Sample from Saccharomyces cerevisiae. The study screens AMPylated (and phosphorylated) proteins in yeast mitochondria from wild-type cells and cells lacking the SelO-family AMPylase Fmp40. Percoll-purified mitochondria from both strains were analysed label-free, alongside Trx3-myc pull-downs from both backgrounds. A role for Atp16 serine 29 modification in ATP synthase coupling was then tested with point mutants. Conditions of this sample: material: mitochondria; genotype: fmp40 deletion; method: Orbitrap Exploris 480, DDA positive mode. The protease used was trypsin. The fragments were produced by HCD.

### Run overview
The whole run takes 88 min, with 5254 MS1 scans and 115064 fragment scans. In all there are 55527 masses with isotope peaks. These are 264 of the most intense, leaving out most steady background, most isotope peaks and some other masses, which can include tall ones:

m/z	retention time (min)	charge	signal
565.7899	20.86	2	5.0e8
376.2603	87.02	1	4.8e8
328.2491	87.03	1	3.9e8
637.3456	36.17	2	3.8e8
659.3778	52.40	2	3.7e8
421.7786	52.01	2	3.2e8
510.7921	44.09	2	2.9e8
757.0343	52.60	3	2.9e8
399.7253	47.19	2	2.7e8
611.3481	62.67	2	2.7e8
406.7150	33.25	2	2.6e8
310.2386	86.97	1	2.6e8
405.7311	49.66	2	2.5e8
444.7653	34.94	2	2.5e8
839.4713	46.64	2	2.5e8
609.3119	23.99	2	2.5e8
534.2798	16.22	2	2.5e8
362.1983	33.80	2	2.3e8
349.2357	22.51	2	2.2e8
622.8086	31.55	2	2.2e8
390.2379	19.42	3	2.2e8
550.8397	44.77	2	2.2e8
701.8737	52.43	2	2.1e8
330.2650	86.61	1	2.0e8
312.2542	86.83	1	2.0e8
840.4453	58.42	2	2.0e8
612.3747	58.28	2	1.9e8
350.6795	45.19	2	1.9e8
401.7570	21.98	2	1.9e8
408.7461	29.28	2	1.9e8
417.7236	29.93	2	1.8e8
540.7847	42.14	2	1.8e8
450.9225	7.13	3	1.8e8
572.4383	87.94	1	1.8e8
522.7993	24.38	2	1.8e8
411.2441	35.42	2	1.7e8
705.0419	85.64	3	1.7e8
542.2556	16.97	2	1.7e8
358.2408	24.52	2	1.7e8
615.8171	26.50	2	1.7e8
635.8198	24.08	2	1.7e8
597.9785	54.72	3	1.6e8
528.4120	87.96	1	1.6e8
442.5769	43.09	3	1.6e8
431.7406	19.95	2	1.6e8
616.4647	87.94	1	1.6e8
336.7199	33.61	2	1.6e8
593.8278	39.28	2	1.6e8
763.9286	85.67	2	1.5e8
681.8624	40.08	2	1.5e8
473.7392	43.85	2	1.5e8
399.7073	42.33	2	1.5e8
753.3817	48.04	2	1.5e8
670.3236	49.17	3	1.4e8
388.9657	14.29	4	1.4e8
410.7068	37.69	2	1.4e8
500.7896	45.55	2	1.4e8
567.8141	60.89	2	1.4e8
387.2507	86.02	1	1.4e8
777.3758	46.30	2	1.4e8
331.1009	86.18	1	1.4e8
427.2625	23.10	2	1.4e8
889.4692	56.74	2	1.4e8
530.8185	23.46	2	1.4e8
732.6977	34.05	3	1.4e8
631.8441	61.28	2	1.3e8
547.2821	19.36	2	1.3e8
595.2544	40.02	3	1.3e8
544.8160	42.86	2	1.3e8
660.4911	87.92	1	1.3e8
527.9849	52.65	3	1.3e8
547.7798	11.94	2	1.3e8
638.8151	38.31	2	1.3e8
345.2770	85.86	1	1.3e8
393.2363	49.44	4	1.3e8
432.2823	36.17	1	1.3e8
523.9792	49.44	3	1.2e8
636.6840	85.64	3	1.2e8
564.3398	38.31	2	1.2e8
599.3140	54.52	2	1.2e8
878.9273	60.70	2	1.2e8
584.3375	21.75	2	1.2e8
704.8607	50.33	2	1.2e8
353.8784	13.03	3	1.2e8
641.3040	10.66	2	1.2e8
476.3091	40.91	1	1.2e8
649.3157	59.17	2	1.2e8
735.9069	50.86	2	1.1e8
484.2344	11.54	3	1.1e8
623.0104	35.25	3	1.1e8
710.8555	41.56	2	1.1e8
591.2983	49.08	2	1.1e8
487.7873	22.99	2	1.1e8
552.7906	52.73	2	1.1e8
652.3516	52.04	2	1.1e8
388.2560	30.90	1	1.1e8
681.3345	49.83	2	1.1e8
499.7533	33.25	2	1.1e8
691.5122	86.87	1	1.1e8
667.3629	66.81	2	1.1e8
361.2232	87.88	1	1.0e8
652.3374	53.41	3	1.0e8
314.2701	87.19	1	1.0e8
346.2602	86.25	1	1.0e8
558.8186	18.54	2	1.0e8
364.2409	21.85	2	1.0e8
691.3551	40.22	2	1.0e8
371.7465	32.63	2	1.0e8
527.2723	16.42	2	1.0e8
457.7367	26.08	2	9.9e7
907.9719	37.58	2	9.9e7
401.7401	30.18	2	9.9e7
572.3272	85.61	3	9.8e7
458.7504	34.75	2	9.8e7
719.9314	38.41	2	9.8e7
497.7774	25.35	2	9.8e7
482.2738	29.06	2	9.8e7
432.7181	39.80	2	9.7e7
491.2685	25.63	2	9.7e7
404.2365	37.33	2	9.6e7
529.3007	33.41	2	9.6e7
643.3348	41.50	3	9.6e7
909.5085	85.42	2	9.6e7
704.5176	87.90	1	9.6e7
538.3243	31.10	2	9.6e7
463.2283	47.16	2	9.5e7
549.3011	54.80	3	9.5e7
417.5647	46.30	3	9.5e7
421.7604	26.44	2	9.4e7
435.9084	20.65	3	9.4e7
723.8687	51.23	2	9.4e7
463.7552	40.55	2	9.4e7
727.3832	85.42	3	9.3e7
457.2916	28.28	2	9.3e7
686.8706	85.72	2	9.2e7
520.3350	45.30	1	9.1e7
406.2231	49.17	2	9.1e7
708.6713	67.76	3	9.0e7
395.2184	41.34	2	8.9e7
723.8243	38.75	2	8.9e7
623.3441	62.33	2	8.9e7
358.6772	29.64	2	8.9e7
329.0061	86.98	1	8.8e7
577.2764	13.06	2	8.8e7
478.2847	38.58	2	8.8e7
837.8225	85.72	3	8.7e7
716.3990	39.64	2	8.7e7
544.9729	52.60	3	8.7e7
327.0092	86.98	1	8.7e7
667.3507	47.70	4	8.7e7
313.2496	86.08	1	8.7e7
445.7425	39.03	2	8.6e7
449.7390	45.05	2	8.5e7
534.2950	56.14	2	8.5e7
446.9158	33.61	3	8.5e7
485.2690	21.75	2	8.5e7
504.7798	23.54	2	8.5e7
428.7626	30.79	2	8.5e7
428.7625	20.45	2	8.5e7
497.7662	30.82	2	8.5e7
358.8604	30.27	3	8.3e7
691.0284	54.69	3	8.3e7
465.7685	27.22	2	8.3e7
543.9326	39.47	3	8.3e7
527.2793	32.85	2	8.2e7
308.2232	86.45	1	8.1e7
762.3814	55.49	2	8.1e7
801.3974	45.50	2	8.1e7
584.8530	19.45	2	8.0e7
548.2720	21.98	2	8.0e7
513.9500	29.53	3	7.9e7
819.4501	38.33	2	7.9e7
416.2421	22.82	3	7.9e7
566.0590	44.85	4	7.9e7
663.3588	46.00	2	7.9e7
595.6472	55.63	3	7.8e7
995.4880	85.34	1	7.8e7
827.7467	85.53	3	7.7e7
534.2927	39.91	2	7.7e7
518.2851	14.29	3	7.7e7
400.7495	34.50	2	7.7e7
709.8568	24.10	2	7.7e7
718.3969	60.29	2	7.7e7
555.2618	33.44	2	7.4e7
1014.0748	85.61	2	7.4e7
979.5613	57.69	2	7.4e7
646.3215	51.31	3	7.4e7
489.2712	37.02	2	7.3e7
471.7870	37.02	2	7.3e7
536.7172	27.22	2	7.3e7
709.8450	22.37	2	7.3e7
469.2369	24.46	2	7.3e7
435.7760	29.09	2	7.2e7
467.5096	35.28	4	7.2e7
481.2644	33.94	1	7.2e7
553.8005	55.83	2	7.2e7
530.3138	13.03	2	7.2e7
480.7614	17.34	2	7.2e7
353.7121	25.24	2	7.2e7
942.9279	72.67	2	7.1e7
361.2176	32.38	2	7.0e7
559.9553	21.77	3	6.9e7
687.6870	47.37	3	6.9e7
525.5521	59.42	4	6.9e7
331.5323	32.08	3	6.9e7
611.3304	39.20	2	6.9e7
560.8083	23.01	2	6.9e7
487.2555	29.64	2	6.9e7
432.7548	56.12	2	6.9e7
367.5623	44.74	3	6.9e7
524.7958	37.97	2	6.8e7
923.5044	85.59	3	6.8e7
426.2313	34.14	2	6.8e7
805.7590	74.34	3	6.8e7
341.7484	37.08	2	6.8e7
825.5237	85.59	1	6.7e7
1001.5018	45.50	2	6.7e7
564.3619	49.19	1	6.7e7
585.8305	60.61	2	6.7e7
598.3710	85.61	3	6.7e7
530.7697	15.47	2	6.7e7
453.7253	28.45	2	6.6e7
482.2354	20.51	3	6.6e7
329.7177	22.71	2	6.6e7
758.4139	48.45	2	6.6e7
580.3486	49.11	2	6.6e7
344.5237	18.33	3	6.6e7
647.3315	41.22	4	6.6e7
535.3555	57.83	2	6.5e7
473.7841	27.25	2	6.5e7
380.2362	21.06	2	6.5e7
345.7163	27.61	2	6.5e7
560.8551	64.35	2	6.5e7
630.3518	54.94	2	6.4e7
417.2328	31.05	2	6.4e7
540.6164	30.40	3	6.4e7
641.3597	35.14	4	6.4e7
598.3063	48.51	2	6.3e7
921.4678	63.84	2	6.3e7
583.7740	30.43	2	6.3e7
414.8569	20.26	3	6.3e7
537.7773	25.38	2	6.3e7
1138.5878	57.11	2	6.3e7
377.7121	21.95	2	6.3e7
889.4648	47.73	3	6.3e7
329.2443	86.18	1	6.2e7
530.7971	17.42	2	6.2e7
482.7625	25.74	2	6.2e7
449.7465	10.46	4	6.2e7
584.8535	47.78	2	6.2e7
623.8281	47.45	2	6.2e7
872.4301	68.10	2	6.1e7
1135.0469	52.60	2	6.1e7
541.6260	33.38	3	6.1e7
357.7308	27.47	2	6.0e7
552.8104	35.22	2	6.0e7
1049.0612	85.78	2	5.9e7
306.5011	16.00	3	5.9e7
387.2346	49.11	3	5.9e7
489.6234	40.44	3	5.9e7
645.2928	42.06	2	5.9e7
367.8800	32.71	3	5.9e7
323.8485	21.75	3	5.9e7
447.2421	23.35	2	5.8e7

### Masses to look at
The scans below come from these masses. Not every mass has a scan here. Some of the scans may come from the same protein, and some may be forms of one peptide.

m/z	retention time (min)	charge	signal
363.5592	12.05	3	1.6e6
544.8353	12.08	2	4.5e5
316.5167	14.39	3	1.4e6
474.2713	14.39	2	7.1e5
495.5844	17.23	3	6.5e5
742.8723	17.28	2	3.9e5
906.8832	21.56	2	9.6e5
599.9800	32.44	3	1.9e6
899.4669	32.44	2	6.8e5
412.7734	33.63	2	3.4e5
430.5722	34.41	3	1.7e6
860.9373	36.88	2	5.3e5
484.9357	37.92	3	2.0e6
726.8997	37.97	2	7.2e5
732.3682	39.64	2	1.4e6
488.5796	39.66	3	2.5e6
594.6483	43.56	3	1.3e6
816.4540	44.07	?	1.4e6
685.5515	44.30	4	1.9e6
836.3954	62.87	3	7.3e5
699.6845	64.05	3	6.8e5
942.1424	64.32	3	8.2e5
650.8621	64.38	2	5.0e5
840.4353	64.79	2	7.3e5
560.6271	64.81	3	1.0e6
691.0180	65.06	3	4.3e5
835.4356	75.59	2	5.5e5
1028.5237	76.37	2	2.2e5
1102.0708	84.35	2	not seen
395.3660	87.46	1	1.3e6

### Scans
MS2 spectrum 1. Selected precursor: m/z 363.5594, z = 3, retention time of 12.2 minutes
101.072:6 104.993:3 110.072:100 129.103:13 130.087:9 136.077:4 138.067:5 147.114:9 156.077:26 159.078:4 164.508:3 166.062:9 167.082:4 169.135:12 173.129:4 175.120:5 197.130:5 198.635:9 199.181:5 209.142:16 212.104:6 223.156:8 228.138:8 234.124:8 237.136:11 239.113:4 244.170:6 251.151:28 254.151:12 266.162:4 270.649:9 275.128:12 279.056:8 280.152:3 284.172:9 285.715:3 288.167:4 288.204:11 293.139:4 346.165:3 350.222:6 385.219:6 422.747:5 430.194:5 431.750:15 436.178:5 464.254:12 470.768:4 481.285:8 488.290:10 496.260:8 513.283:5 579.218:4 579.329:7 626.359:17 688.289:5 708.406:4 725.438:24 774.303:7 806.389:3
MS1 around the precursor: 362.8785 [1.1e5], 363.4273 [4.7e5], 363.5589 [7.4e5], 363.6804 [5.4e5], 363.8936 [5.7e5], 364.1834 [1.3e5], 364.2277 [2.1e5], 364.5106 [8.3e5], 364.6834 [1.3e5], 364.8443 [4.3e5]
Fragment matches:
147.11,y1
284.17,y2
385.22,y3
513.28,y4
626.36,y5
725.44,y6
431.75,y7²⁺
288.17,y7³⁺
488.29,y8²⁺
129.10,y1-H2O
130.09,y1-NH3
266.16,y2-H2O
496.26,y4-NH3
708.41,y6-NH3
422.75,y7-H2O²⁺
199.18,a2
350.22,int. LHV
101.07,imm. Q
110.07,imm. H
Possible sequences:
* ILHVLQTHK, 99%
Source protein: Iron-sulfur cluster assembly factor IBA57, mitochondrial (IBA57, P47158)

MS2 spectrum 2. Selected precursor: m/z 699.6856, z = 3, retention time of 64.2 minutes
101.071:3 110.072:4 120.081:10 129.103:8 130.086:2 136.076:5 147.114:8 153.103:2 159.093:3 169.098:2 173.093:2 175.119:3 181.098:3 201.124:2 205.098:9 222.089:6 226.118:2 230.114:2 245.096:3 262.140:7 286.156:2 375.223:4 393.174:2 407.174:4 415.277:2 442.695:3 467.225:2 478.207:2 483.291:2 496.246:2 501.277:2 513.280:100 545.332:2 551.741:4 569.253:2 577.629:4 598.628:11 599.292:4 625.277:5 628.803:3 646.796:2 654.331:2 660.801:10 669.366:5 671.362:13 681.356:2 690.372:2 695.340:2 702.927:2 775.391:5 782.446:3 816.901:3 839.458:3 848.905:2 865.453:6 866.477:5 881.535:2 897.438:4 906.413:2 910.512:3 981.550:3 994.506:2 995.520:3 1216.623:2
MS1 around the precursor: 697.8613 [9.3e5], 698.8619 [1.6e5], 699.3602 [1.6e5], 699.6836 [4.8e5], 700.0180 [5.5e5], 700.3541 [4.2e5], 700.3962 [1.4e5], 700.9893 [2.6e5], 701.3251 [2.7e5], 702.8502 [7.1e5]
Fragment matches:
147.11,y1
262.14,y2
375.22,y3
545.33,y5
839.46,y7
910.51,y8
981.55,y9
775.39,y15²⁺
848.91,y16²⁺
897.44,y17²⁺
598.63,y17³⁺
205.10,b2
129.10,y1-H2O
130.09,y1-NH3
286.16,b3-H2O
110.07,imm. H
120.08,imm. F
136.08,imm. Y
Possible sequences:
* FGVPM(+15.99)GYGGPHAAFFAVIDK, 99%
Source protein: Glycine dehydrogenase (decarboxylating), mitochondrial (GCV2, P49095)

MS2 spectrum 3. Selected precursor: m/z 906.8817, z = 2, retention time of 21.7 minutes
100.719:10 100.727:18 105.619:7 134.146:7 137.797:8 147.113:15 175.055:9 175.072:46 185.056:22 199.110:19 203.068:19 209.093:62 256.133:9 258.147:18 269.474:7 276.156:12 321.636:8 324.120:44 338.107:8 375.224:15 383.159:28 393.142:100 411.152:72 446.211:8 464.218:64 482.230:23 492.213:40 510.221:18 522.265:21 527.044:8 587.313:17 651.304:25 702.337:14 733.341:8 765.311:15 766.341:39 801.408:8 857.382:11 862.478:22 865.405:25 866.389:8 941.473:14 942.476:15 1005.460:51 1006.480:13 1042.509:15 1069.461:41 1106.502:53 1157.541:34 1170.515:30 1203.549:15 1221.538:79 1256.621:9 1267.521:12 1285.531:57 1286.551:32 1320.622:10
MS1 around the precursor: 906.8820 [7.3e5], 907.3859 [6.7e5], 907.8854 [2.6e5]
Fragment matches:
147.11,y1
276.16,y2
375.22,y3
522.27,y4
651.30,y5
766.34,y6
865.41,y7
1069.46,y9
1170.52,y10
1285.53,y11
258.15,y2-H2O
702.34,y6-CH4SO
801.41,y7-CH4SO
1005.46,y9-CH4SO
1106.50,y10-CH4SO
1221.54,y11-CH4SO
1267.52,y11-H2O
209.09,b2-H2O
324.12,b3-H2O
411.15,b4-H2O
510.22,b5-H2O
199.11,a2
Possible sequences:
* EPDSVDTGM(+15.99)VDEM(+15.99)VEK, 99%
Source protein: Protein AFG1 (AFG1, P32317)

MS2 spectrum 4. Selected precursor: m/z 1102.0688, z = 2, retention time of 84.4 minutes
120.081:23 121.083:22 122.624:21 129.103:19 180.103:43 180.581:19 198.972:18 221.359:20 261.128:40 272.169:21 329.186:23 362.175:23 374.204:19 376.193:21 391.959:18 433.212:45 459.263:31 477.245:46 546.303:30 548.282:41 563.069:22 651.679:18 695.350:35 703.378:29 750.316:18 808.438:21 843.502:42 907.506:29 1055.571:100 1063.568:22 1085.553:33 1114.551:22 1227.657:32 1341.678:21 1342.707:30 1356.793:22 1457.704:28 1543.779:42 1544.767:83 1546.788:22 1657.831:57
Fragment matches:
376.19,y3
477.25,y4
548.28,y5
695.35,y6
808.44,y7
907.51,y8
1341.68,y12
261.13,b2
362.18,b3
433.21,b4
546.30,b5
120.08,imm. F
Possible sequences:
* LM(+15.99)TALLSDDYGVVLFATSNR picked at isotope +1, 99%
Source protein: Protein AFG1 (AFG1, P32317)

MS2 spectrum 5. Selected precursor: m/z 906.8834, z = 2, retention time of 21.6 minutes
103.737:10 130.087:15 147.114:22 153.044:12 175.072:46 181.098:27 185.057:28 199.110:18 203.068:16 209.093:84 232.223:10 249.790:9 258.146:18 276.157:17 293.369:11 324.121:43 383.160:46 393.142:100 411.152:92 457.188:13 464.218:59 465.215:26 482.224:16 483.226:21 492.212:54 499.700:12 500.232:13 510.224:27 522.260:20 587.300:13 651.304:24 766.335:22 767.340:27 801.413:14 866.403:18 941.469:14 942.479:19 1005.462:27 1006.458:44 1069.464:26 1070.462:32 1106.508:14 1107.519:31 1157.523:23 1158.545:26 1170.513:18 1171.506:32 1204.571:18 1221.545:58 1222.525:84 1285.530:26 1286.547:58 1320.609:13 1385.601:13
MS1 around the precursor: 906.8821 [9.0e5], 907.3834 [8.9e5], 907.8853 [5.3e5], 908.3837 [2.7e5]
Same precursor as scan 3 and at about the same time. Recurring here: scan 3's y1, y2, y4, y5, y6, y9, y10 and y11.
Fragment matches:
147.11,y1
276.16,y2
522.26,y4
651.30,y5
766.34,y6
1069.46,y9
1170.51,y10
1285.53,y11
130.09,y1-NH3
258.15,y2-H2O
1005.46,y9-CH4SO
1106.51,y10-CH4SO
1320.61,y12-CH4SO
209.09,b2-H2O
324.12,b3-H2O
411.15,b4-H2O
510.22,b5-H2O
199.11,a2
1070.46,y9 13C
Possible sequences:
* EPDSVDTGM(+15.99)VDEM(+15.99)VEK, 99%
Source protein: Protein AFG1 (AFG1, P32317)

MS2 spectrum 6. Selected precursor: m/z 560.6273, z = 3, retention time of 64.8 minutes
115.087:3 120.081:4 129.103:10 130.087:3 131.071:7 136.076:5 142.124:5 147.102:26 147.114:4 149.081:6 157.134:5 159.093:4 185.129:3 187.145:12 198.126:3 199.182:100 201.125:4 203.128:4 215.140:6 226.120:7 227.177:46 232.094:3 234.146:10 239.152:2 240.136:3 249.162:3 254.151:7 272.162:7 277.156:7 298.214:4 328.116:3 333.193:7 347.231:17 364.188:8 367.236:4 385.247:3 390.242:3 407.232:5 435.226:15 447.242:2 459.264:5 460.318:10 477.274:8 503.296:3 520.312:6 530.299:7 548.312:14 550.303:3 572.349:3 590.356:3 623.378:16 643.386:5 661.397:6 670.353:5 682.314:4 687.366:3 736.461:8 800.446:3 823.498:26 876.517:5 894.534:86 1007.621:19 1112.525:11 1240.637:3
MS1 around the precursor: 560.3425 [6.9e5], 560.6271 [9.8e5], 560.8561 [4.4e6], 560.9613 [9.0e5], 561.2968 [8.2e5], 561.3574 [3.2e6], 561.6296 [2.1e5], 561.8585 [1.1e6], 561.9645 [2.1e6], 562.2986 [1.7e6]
Fragment matches:
147.11,y1
333.19,y2
682.31,y5
1112.53,y8
1240.64,y9
215.14,b2
129.10,y1-H2O
130.09,y1-NH3
187.15,a2
120.08,imm. F
159.09,imm. W
Possible sequences:
* ITPQKPFWFSDWK, 90%
Source protein: Iron-sulfur cluster assembly factor IBA57, mitochondrial (IBA57, P47158)
Another precursor seems to contribute: ILASLYILSK, charge 2, m/z 560.85; its peaks: b2 227.18, y2 234.15, b3 298.21, y3 347.23, b4 385.25, y4 460.32, y5 623.38, b6 661.40, y6 736.46, y7 823.50, y8 894.53, y9 1007.62

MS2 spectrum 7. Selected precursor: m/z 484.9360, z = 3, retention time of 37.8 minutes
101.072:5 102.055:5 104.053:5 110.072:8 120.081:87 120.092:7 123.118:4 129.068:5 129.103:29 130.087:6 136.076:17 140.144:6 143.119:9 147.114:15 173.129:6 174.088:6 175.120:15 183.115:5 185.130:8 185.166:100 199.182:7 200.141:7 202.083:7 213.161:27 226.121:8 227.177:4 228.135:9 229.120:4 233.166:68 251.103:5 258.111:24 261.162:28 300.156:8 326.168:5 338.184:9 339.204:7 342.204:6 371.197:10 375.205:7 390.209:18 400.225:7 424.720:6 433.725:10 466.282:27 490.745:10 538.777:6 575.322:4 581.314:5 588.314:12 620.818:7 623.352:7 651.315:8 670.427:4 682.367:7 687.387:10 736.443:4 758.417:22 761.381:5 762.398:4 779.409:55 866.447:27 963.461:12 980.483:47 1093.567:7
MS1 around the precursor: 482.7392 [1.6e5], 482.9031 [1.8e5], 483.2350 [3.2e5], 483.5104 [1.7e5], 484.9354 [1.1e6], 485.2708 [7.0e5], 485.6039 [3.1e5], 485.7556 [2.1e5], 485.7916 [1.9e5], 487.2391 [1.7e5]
Fragment matches:
147.11,y1
466.28,y3
581.31,y4
682.37,y5
779.41,y6
390.21,y6²⁺
866.45,y7
433.73,y7²⁺
980.48,y8
490.75,y8²⁺
1093.57,y9
620.82,y10²⁺
213.16,b2
129.10,y1-H2O
130.09,y1-NH3
424.72,y7-H2O²⁺
963.46,y8-NH3
538.78,y9-NH3²⁺
185.17,a2
174.09,int. NS-CO
200.14,int. LN-CO
202.08,int. NS
228.14,int. LN
233.17,int. IF-CO
261.16,int. IF
375.21,int. FLN
120.08,imm. F
136.08,imm. Y
Possible sequences:
* VIFLNSPTDYRK, 99%
Source protein: Protein AFG1 (AFG1, P32317)

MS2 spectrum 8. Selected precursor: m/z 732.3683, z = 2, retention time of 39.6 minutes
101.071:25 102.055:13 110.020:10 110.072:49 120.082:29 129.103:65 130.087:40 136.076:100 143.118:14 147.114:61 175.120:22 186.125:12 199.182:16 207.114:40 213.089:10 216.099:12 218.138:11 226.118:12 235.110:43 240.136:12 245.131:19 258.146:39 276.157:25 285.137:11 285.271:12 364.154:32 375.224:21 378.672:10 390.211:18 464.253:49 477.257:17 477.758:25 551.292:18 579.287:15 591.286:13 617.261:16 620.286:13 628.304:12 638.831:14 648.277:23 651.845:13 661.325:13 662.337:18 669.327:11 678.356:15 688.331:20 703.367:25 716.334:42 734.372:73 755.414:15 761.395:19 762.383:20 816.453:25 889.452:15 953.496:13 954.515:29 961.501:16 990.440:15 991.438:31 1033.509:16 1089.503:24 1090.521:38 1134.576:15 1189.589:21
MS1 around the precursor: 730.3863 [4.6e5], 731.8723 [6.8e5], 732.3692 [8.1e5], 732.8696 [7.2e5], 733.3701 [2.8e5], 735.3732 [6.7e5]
Fragment matches:
147.11,y1
276.16,y2
375.22,y3
703.37,y6
816.45,y7
953.50,y8
477.26,y8²⁺
235.11,b2
364.15,b3
648.28,b5
990.44,b8
1089.50,b9
129.10,y1-H2O
130.09,y1-NH3
258.15,y2-H2O
207.11,a2
620.29,a5
285.14,int. FH
102.06,imm. E
110.07,imm. H
120.08,imm. F
136.08,imm. Y
Possible sequences:
* YAEFHIDNVVEK, 99%
Source protein: Iron-sulfur cluster assembly factor IBA57, mitochondrial (IBA57, P47158)

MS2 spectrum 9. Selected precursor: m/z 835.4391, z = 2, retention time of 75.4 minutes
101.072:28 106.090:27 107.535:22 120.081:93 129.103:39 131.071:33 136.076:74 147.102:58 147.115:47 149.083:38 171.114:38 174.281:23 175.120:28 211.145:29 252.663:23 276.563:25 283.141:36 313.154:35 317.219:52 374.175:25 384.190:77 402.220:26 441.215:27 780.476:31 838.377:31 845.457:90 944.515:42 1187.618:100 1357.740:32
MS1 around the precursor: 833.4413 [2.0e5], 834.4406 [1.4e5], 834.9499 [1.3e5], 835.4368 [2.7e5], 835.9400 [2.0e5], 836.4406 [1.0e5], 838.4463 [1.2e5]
Fragment matches:
147.12,y1
317.22,y3
845.46,y8
944.52,y9
1187.62,y11
1357.74,y13
313.15,b3
384.19,b4
129.10,y1-H2O
171.11,a2
283.14,int. PNA
101.07,imm. Q
Possible sequences:
* TPNAVDQVGGWLN(+0.98)GLK, 85%
* none of these, 15%
Source protein: Protein AFG1 (AFG1, P32317)

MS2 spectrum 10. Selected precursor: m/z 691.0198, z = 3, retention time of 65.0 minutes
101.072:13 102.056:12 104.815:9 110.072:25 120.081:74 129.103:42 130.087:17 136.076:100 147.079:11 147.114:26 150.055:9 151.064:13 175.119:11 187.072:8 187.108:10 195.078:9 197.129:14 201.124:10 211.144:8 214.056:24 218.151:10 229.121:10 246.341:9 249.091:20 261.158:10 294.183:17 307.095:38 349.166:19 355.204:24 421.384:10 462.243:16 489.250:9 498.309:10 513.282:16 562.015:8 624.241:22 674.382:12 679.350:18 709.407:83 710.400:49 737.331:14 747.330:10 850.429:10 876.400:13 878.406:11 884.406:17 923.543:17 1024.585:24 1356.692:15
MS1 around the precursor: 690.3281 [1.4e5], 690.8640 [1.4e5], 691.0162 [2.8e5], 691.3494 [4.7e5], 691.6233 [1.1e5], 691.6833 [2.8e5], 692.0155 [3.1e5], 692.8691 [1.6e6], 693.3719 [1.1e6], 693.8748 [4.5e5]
Fragment matches:
147.11,y1
498.31,y4
709.41,y6
355.20,y6²⁺
923.54,y8
1024.59,y9
249.09,b2
624.24,b5
737.33,b6
884.41,b7
129.10,y1-H2O
130.09,y1-NH3
201.12,int. DL-CO
211.14,int. IP
229.12,int. DL
349.17,int. PNH
110.07,imm. H
120.08,imm. F
136.08,imm. Y
Possible sequences:
* TM(+15.99)LM(+15.99)DLFYTTIPNHLTK, 99%
Source protein: Protein AFG1 (AFG1, P32317)

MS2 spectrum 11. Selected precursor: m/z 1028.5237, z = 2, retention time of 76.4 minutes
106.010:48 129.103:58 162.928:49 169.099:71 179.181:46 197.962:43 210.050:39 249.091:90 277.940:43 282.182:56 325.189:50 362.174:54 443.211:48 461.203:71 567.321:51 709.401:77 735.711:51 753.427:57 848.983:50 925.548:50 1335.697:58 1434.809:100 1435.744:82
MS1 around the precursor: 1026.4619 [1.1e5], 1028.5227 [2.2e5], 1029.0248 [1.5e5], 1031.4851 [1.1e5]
Fragment matches:
709.40,y6
249.09,b2
362.17,b3
129.10,y1-H2O
Possible sequences:
* TM(+15.99)LMDLFYTTIPNHLTK picked at isotope +1, 60%
* none of these, 40%
Source protein: Protein AFG1 (AFG1, P32317), if the peptide is right

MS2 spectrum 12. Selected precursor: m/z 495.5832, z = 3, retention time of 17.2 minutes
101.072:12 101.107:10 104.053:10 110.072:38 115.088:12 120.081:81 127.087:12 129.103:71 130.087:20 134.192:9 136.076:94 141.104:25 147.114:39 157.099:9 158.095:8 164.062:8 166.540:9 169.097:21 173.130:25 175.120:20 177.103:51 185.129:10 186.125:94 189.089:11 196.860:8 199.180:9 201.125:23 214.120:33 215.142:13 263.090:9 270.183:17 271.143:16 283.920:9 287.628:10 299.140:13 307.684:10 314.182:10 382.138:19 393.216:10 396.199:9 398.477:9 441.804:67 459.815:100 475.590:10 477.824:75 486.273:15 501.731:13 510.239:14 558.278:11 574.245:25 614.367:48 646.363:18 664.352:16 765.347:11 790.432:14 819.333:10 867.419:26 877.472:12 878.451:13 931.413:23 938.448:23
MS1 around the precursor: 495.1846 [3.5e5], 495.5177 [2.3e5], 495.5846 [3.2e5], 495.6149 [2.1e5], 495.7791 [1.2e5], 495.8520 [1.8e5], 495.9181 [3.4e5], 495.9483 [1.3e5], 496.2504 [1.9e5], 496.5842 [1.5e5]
Fragment matches:
175.12,y1
574.25,y4
287.63,y4²⁺
931.41,y8
501.73,y9²⁺
558.28,y10²⁺
214.12,b2
271.14,b3
158.10,y1-NH3
867.42,y8-CH4SO
938.45,y9-CH4SO
186.13,a2
270.18,int. GVL
104.05,imm. M
110.07,imm. H
Possible sequences:
* NVGVLAGNSVHM(+15.99)DR, 99%
Source protein: Oligoribonuclease, mitochondrial (REX2, P54964)

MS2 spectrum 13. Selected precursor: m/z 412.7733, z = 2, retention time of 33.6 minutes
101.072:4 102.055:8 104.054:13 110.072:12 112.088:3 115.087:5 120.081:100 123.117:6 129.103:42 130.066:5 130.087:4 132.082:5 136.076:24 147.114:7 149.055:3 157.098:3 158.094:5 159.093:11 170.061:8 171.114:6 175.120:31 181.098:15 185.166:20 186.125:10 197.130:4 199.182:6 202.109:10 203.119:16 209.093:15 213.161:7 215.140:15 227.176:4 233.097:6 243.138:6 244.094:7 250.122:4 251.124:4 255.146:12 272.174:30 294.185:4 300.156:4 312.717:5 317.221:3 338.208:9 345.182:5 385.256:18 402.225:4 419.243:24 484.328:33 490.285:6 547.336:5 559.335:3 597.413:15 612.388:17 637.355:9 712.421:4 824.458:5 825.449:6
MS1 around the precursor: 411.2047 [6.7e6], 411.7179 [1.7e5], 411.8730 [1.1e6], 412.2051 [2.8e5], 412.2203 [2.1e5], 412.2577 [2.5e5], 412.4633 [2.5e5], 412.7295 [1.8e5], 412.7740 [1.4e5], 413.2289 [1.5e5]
Fragment matches:
175.12,y1
272.17,y2
484.33,y4
612.39,y5
213.16,b2
158.09,y1-NH3
255.15,y2-NH3
185.17,a2
101.07,imm. Q
112.09,imm. R-NH3
Possible sequences:
* LVQLVPR, 40%
* none of these, 60%
Source protein: Putative guanine nucleotide-exchange factor SED4 (SED4, P25365), if the peptide is right

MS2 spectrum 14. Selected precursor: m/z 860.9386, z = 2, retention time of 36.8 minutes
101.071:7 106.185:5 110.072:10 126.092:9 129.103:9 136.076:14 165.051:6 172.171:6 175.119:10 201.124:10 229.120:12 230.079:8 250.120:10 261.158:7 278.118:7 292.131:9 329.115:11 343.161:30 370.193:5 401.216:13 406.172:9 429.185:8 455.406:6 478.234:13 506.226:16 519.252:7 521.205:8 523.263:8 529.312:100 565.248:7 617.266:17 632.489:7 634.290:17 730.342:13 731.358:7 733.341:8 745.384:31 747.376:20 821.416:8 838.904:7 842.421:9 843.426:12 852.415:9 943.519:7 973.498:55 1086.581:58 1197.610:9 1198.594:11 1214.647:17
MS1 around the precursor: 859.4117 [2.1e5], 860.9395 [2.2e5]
Fragment matches:
529.31,y4
745.38,y6
973.50,y8
1086.58,y9
1214.65,y10
229.12,b2
343.16,b3
506.23,b4
634.29,b5
747.38,b6
129.10,y1-H2O
1197.61,y10-NH3
617.27,b5-NH3
730.34,b6-NH3
843.43,b7-NH3
201.12,a2
478.23,a4
230.08,int. DN
292.13,int. YQ
406.17,int. NYQ
521.21,int. DNYQ
101.07,imm. Q
136.08,imm. Y
Possible sequences:
* LDNYQLLDTDPERK picked at isotope +1, 99%
Source protein: Iron-sulfur cluster assembly factor IBA57, mitochondrial (IBA57, P47158)

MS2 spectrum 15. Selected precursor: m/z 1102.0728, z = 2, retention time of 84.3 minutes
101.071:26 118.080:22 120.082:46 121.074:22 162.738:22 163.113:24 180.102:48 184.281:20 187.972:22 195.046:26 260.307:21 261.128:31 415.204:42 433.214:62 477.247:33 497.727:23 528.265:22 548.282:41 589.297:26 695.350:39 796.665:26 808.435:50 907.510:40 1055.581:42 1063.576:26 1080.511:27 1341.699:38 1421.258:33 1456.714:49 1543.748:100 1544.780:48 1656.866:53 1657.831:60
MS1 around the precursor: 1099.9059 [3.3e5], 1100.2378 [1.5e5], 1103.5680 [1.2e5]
Fragment matches:
477.25,y4
548.28,y5
695.35,y6
808.44,y7
907.51,y8
1456.71,y13
1543.75,y14
261.13,b2
433.21,b4
415.20,b4-H2O
120.08,imm. F
Possible sequences:
* LM(+15.99)TALLSDDYGVVLFATSNR picked at isotope +1, 90%
Source protein: Protein AFG1 (AFG1, P32317)

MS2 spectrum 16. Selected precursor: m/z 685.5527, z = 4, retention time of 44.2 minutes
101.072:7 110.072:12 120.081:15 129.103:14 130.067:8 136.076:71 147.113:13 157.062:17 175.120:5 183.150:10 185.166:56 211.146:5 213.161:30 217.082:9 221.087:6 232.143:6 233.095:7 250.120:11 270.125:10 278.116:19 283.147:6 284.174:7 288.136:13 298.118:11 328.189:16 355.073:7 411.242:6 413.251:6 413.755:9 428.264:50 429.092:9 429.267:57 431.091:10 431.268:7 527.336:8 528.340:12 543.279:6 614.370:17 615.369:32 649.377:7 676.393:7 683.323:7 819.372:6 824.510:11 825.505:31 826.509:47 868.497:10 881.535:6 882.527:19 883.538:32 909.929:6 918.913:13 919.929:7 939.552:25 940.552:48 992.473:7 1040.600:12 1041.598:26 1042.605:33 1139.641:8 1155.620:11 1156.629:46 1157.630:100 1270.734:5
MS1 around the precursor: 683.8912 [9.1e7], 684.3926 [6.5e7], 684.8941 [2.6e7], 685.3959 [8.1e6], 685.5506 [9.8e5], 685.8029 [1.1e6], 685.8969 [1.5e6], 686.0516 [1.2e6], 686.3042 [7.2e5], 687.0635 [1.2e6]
Fragment matches:
147.11,y1
284.17,y2
819.37,y15²⁺
918.91,y17²⁺
129.10,y1-H2O
298.12,b2-H2O
288.14,a2
101.07,imm. Q
110.07,imm. H
120.08,imm. F
136.08,imm. Y
Possible sequences:
* EWYNYFAQASHTDDSTDSHTVHK, 60%
* none of these, 40%
Source protein: Protein AFG1 (AFG1, P32317), if the peptide is right

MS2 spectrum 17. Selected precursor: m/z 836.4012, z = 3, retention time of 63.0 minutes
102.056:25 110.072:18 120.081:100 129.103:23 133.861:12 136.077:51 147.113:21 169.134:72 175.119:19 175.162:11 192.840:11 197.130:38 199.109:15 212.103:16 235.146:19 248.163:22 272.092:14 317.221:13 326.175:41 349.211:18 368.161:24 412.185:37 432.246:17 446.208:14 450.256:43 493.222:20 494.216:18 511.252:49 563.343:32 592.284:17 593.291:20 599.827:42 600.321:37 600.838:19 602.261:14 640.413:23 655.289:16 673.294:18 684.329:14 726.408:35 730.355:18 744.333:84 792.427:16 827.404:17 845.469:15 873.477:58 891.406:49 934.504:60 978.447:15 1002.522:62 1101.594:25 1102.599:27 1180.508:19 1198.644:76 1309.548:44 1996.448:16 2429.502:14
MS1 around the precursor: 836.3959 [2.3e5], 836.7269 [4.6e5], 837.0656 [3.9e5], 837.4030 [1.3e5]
Fragment matches:
147.11,y1
248.16,y2
349.21,y3
450.26,y4
563.34,y5
726.41,y6
873.48,y7
1002.52,y8
1101.59,y9
1198.64,y10
599.83,y10²⁺
368.16,b3
602.26,b5
673.29,b6
744.33,b7
891.41,b8
446.21,b8²⁺
978.45,b9
1180.51,b11
1309.55,b12
129.10,y1-H2O
432.25,y4-H2O
655.29,b6-H2O
169.13,int. PV-CO
197.13,int. PV
326.18,int. EPV
102.06,imm. E
110.07,imm. H
120.08,imm. F
136.08,imm. Y
1102.60,y9 13C
Possible sequences:
* TEHFSAAFSSDEPVEFYITTTK, 90%
Source protein: Iron-sulfur cluster assembly factor IBA57, mitochondrial (IBA57, P47158)

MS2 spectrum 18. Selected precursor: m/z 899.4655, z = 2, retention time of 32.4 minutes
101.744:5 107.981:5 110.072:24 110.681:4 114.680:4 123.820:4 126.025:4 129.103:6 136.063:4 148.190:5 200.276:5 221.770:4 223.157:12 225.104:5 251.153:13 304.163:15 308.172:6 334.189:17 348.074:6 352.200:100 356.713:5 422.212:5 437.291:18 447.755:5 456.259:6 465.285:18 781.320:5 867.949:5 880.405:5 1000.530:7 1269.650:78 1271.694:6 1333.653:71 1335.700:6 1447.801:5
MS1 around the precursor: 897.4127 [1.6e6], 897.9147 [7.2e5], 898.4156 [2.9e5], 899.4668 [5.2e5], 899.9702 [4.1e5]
Fragment matches:
304.16,y2
781.32,y6
1333.65,y12
352.20,b3
465.29,b4
1269.65,y12-CH4SO
334.19,b3-H2O
437.29,a4
223.16,int. HI-CO
251.15,int. HI
110.07,imm. H
Possible sequences:
* LTHIPSGIVVSM(+15.99)QDER, 90%
Source protein: Peptide chain release factor 1, mitochondrial (MRF1, P30775)

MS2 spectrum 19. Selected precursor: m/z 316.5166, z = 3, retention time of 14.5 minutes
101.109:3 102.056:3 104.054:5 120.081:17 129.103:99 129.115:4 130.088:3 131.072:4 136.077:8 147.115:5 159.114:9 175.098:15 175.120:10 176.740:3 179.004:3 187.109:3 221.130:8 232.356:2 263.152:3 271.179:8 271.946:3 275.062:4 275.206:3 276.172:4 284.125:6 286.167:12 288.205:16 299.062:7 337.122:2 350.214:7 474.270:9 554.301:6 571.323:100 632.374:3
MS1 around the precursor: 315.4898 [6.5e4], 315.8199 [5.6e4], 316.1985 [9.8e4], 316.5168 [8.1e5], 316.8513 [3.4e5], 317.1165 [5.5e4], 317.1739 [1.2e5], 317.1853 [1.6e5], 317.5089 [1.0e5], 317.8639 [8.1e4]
Fragment matches:
175.12,y1
288.21,y2
571.32,y5
286.17,y5²⁺
350.21,y6²⁺
474.27,b4
271.18,y2-NH3
554.30,y5-NH3
221.13,a2
276.17,int. FK
284.13,int. PGE
101.11,imm. K
102.06,imm. E
120.08,imm. F
129.12,imm. R
Possible sequences:
* TFKPGEIR, 99%
Source protein: Peptide chain release factor 1, mitochondrial (MRF1, P30775)

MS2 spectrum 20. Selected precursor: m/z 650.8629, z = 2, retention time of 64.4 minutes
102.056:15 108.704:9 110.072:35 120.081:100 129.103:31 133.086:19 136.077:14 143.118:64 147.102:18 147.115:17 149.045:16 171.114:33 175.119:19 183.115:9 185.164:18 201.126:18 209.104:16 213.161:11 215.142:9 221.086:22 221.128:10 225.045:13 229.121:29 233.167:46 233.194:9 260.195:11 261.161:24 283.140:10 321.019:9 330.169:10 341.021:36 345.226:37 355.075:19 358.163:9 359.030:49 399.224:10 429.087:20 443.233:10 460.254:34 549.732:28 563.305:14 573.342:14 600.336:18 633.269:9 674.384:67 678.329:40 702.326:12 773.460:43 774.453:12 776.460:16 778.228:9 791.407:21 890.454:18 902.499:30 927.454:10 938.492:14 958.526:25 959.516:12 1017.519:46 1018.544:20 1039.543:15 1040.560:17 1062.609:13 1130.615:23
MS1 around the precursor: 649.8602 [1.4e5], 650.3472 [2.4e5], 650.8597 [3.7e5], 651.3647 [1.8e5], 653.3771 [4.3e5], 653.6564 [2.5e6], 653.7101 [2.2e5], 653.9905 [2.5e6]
Fragment matches:
175.12,y1
345.23,y3
460.25,y4
573.34,y5
674.38,y6
773.46,y7
902.50,y8
1017.52,y9
1130.62,y10
171.11,b2
399.22,b4
443.23,y4-NH3
938.49,b9-H2O
143.12,a2
330.17,int. EVT
358.16,int. LDE
102.06,imm. E
Possible sequences:
* GILDEVTIN(+0.98)GLR, 99%
Source protein: Mitochondrial distribution and morphology protein 31 (MDM31, P38880)

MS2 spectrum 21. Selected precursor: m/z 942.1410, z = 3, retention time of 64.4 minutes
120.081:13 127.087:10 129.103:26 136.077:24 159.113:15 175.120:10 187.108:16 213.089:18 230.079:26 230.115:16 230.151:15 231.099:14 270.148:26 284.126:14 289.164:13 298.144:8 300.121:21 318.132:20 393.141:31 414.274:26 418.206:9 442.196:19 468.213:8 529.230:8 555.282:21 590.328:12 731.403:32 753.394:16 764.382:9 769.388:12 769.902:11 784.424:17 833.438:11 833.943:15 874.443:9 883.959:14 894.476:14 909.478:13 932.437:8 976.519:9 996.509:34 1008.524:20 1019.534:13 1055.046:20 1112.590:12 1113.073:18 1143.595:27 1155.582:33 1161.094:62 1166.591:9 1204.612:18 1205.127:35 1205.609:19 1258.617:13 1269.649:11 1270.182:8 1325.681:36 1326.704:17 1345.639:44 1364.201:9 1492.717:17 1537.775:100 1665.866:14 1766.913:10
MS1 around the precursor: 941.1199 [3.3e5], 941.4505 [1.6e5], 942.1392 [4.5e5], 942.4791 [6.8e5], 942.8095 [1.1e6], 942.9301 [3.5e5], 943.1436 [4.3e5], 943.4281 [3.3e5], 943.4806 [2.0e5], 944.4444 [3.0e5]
Fragment matches:
175.12,y1
289.16,y2
418.21,y3
731.40,y6
894.48,y7
1008.52,y8
1155.58,y9
1325.68,y11
1537.78,y13
769.39,y13²⁺
1665.87,y14
833.44,y14²⁺
1766.91,y15
883.96,y15²⁺
1019.53,y18²⁺
1055.05,y19²⁺
1161.09,y21²⁺
1204.61,y22²⁺
187.11,b2
270.15,b3-H2O
1269.65,b13-H2O
159.11,a2
213.09,int. PD
230.12,int. ASA
230.15,int. TK
231.10,int. TE
284.13,int. PDA
300.12,int. SPD
318.13,int. STE
414.27,int. AITK
442.20,int. PDASA
555.28,int. PDASAI
120.08,imm. F
136.08,imm. Y
833.94,y14²⁺ 13C
Possible sequences:
* VSTESPDASAITKPDGIFNYSLLENR, 99%
Source protein: Iron-sulfur cluster assembly factor IBA57, mitochondrial (IBA57, P47158)

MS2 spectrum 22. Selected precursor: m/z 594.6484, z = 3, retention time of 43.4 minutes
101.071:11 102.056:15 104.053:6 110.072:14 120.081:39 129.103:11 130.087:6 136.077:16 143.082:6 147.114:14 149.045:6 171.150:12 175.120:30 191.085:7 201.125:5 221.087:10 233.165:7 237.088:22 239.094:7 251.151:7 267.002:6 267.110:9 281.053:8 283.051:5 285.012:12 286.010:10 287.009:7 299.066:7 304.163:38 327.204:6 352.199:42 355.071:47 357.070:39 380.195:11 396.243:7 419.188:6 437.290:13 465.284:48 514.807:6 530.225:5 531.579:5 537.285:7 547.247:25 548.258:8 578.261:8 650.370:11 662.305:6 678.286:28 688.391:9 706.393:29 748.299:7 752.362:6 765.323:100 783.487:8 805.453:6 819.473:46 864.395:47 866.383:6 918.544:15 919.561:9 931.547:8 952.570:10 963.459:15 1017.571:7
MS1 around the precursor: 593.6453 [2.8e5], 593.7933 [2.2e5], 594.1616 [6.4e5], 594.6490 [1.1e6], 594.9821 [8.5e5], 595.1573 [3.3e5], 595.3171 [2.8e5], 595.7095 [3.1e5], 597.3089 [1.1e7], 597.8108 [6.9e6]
Compared with scan 18, the neutral mass is about 15.99 Da lighter. The peaks in common include scan 18's b3, b4 and y2. Shifted by that mass: scan 18's y6 to 765.32.
Fragment matches:
175.12,y1
304.16,y2
419.19,y3
547.25,y4
678.29,y5
765.32,y6
864.40,y7
963.46,y8
352.20,b3
465.28,b4
706.39,b7
819.47,b8
918.54,b9
530.23,y4-NH3
748.30,y6-NH3
688.39,b7-H2O
437.29,a4
251.15,int. HI
101.07,imm. Q
102.06,imm. E
104.05,imm. M
110.07,imm. H
Possible sequences:
* LTHIPSGIVVSMQDER, 99%
Source protein: Peptide chain release factor 1, mitochondrial (MRF1, P30775)

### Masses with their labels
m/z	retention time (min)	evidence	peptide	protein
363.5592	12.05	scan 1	ILHVLQTHK	IBA57
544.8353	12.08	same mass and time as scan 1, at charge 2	ILHVLQTHK	IBA57
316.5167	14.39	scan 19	TFKPGEIR	MRF1
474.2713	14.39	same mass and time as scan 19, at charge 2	TFKPGEIR	MRF1
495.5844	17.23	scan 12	NVGVLAGNSVHM(+15.99)DR	REX2
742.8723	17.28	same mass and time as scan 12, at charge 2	NVGVLAGNSVHM(+15.99)DR	REX2
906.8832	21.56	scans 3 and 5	EPDSVDTGM(+15.99)VDEM(+15.99)VEK	AFG1
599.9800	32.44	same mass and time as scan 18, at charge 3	LTHIPSGIVVSM(+15.99)QDER	MRF1
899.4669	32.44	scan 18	LTHIPSGIVVSM(+15.99)QDER	MRF1
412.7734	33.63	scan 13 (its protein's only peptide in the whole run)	LVQLVPR (only a guess)	SED4, if the peptide is right (rests on one peptide)
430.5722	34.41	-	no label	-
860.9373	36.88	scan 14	LDNYQLLDTDPERK picked at isotope +1	IBA57
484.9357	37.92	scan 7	VIFLNSPTDYRK	AFG1
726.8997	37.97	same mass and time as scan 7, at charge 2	VIFLNSPTDYRK	AFG1
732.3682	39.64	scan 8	YAEFHIDNVVEK	IBA57
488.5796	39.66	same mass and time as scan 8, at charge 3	YAEFHIDNVVEK	IBA57
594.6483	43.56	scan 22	LTHIPSGIVVSMQDER	MRF1
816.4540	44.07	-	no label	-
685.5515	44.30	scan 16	EWYNYFAQASHTDDSTDSHTVHK (uncertain)	AFG1, if the peptide is right
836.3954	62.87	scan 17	TEHFSAAFSSDEPVEFYITTTK	IBA57
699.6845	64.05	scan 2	FGVPM(+15.99)GYGGPHAAFFAVIDK	GCV2
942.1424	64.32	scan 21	VSTESPDASAITKPDGIFNYSLLENR	IBA57
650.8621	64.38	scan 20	GILDEVTIN(+0.98)GLR	MDM31
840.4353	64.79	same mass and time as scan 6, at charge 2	ITPQKPFWFSDWK	IBA57
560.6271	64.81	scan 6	ITPQKPFWFSDWK	IBA57
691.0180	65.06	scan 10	TM(+15.99)LM(+15.99)DLFYTTIPNHLTK	AFG1
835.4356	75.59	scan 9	TPNAVDQVGGWLN(+0.98)GLK	AFG1
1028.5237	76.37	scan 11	TM(+15.99)LMDLFYTTIPNHLTK picked at isotope +1 (uncertain)	AFG1, if the peptide is right
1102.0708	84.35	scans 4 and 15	LM(+15.99)TALLSDDYGVVLFATSNR picked at isotope +1	AFG1
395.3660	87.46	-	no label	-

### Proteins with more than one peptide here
- Scans 1, 6, 8, 14, 17 and 21: 6 peptides of Iron-sulfur cluster assembly factor IBA57, mitochondrial (IBA57, P47158). These scans cover residues 28-53, 181-189, 382-407, 451-472 and 478-490 of its 497 residues.
- Scans 3, 4, 5, 7, 9, 10 and 15: 5 peptides of Protein AFG1 (AFG1, P32317). These scans cover residues 79-94, 133-149, 221-240, 268-279 and 450-465 of its 509 residues. Scans 11 and 16 may belong here too.
- Scans 18, 19 and 22: 2 peptides of Peptide chain release factor 1, mitochondrial (MRF1, P30775). These scans cover residues 268-275 and 298-313 of its 413 residues.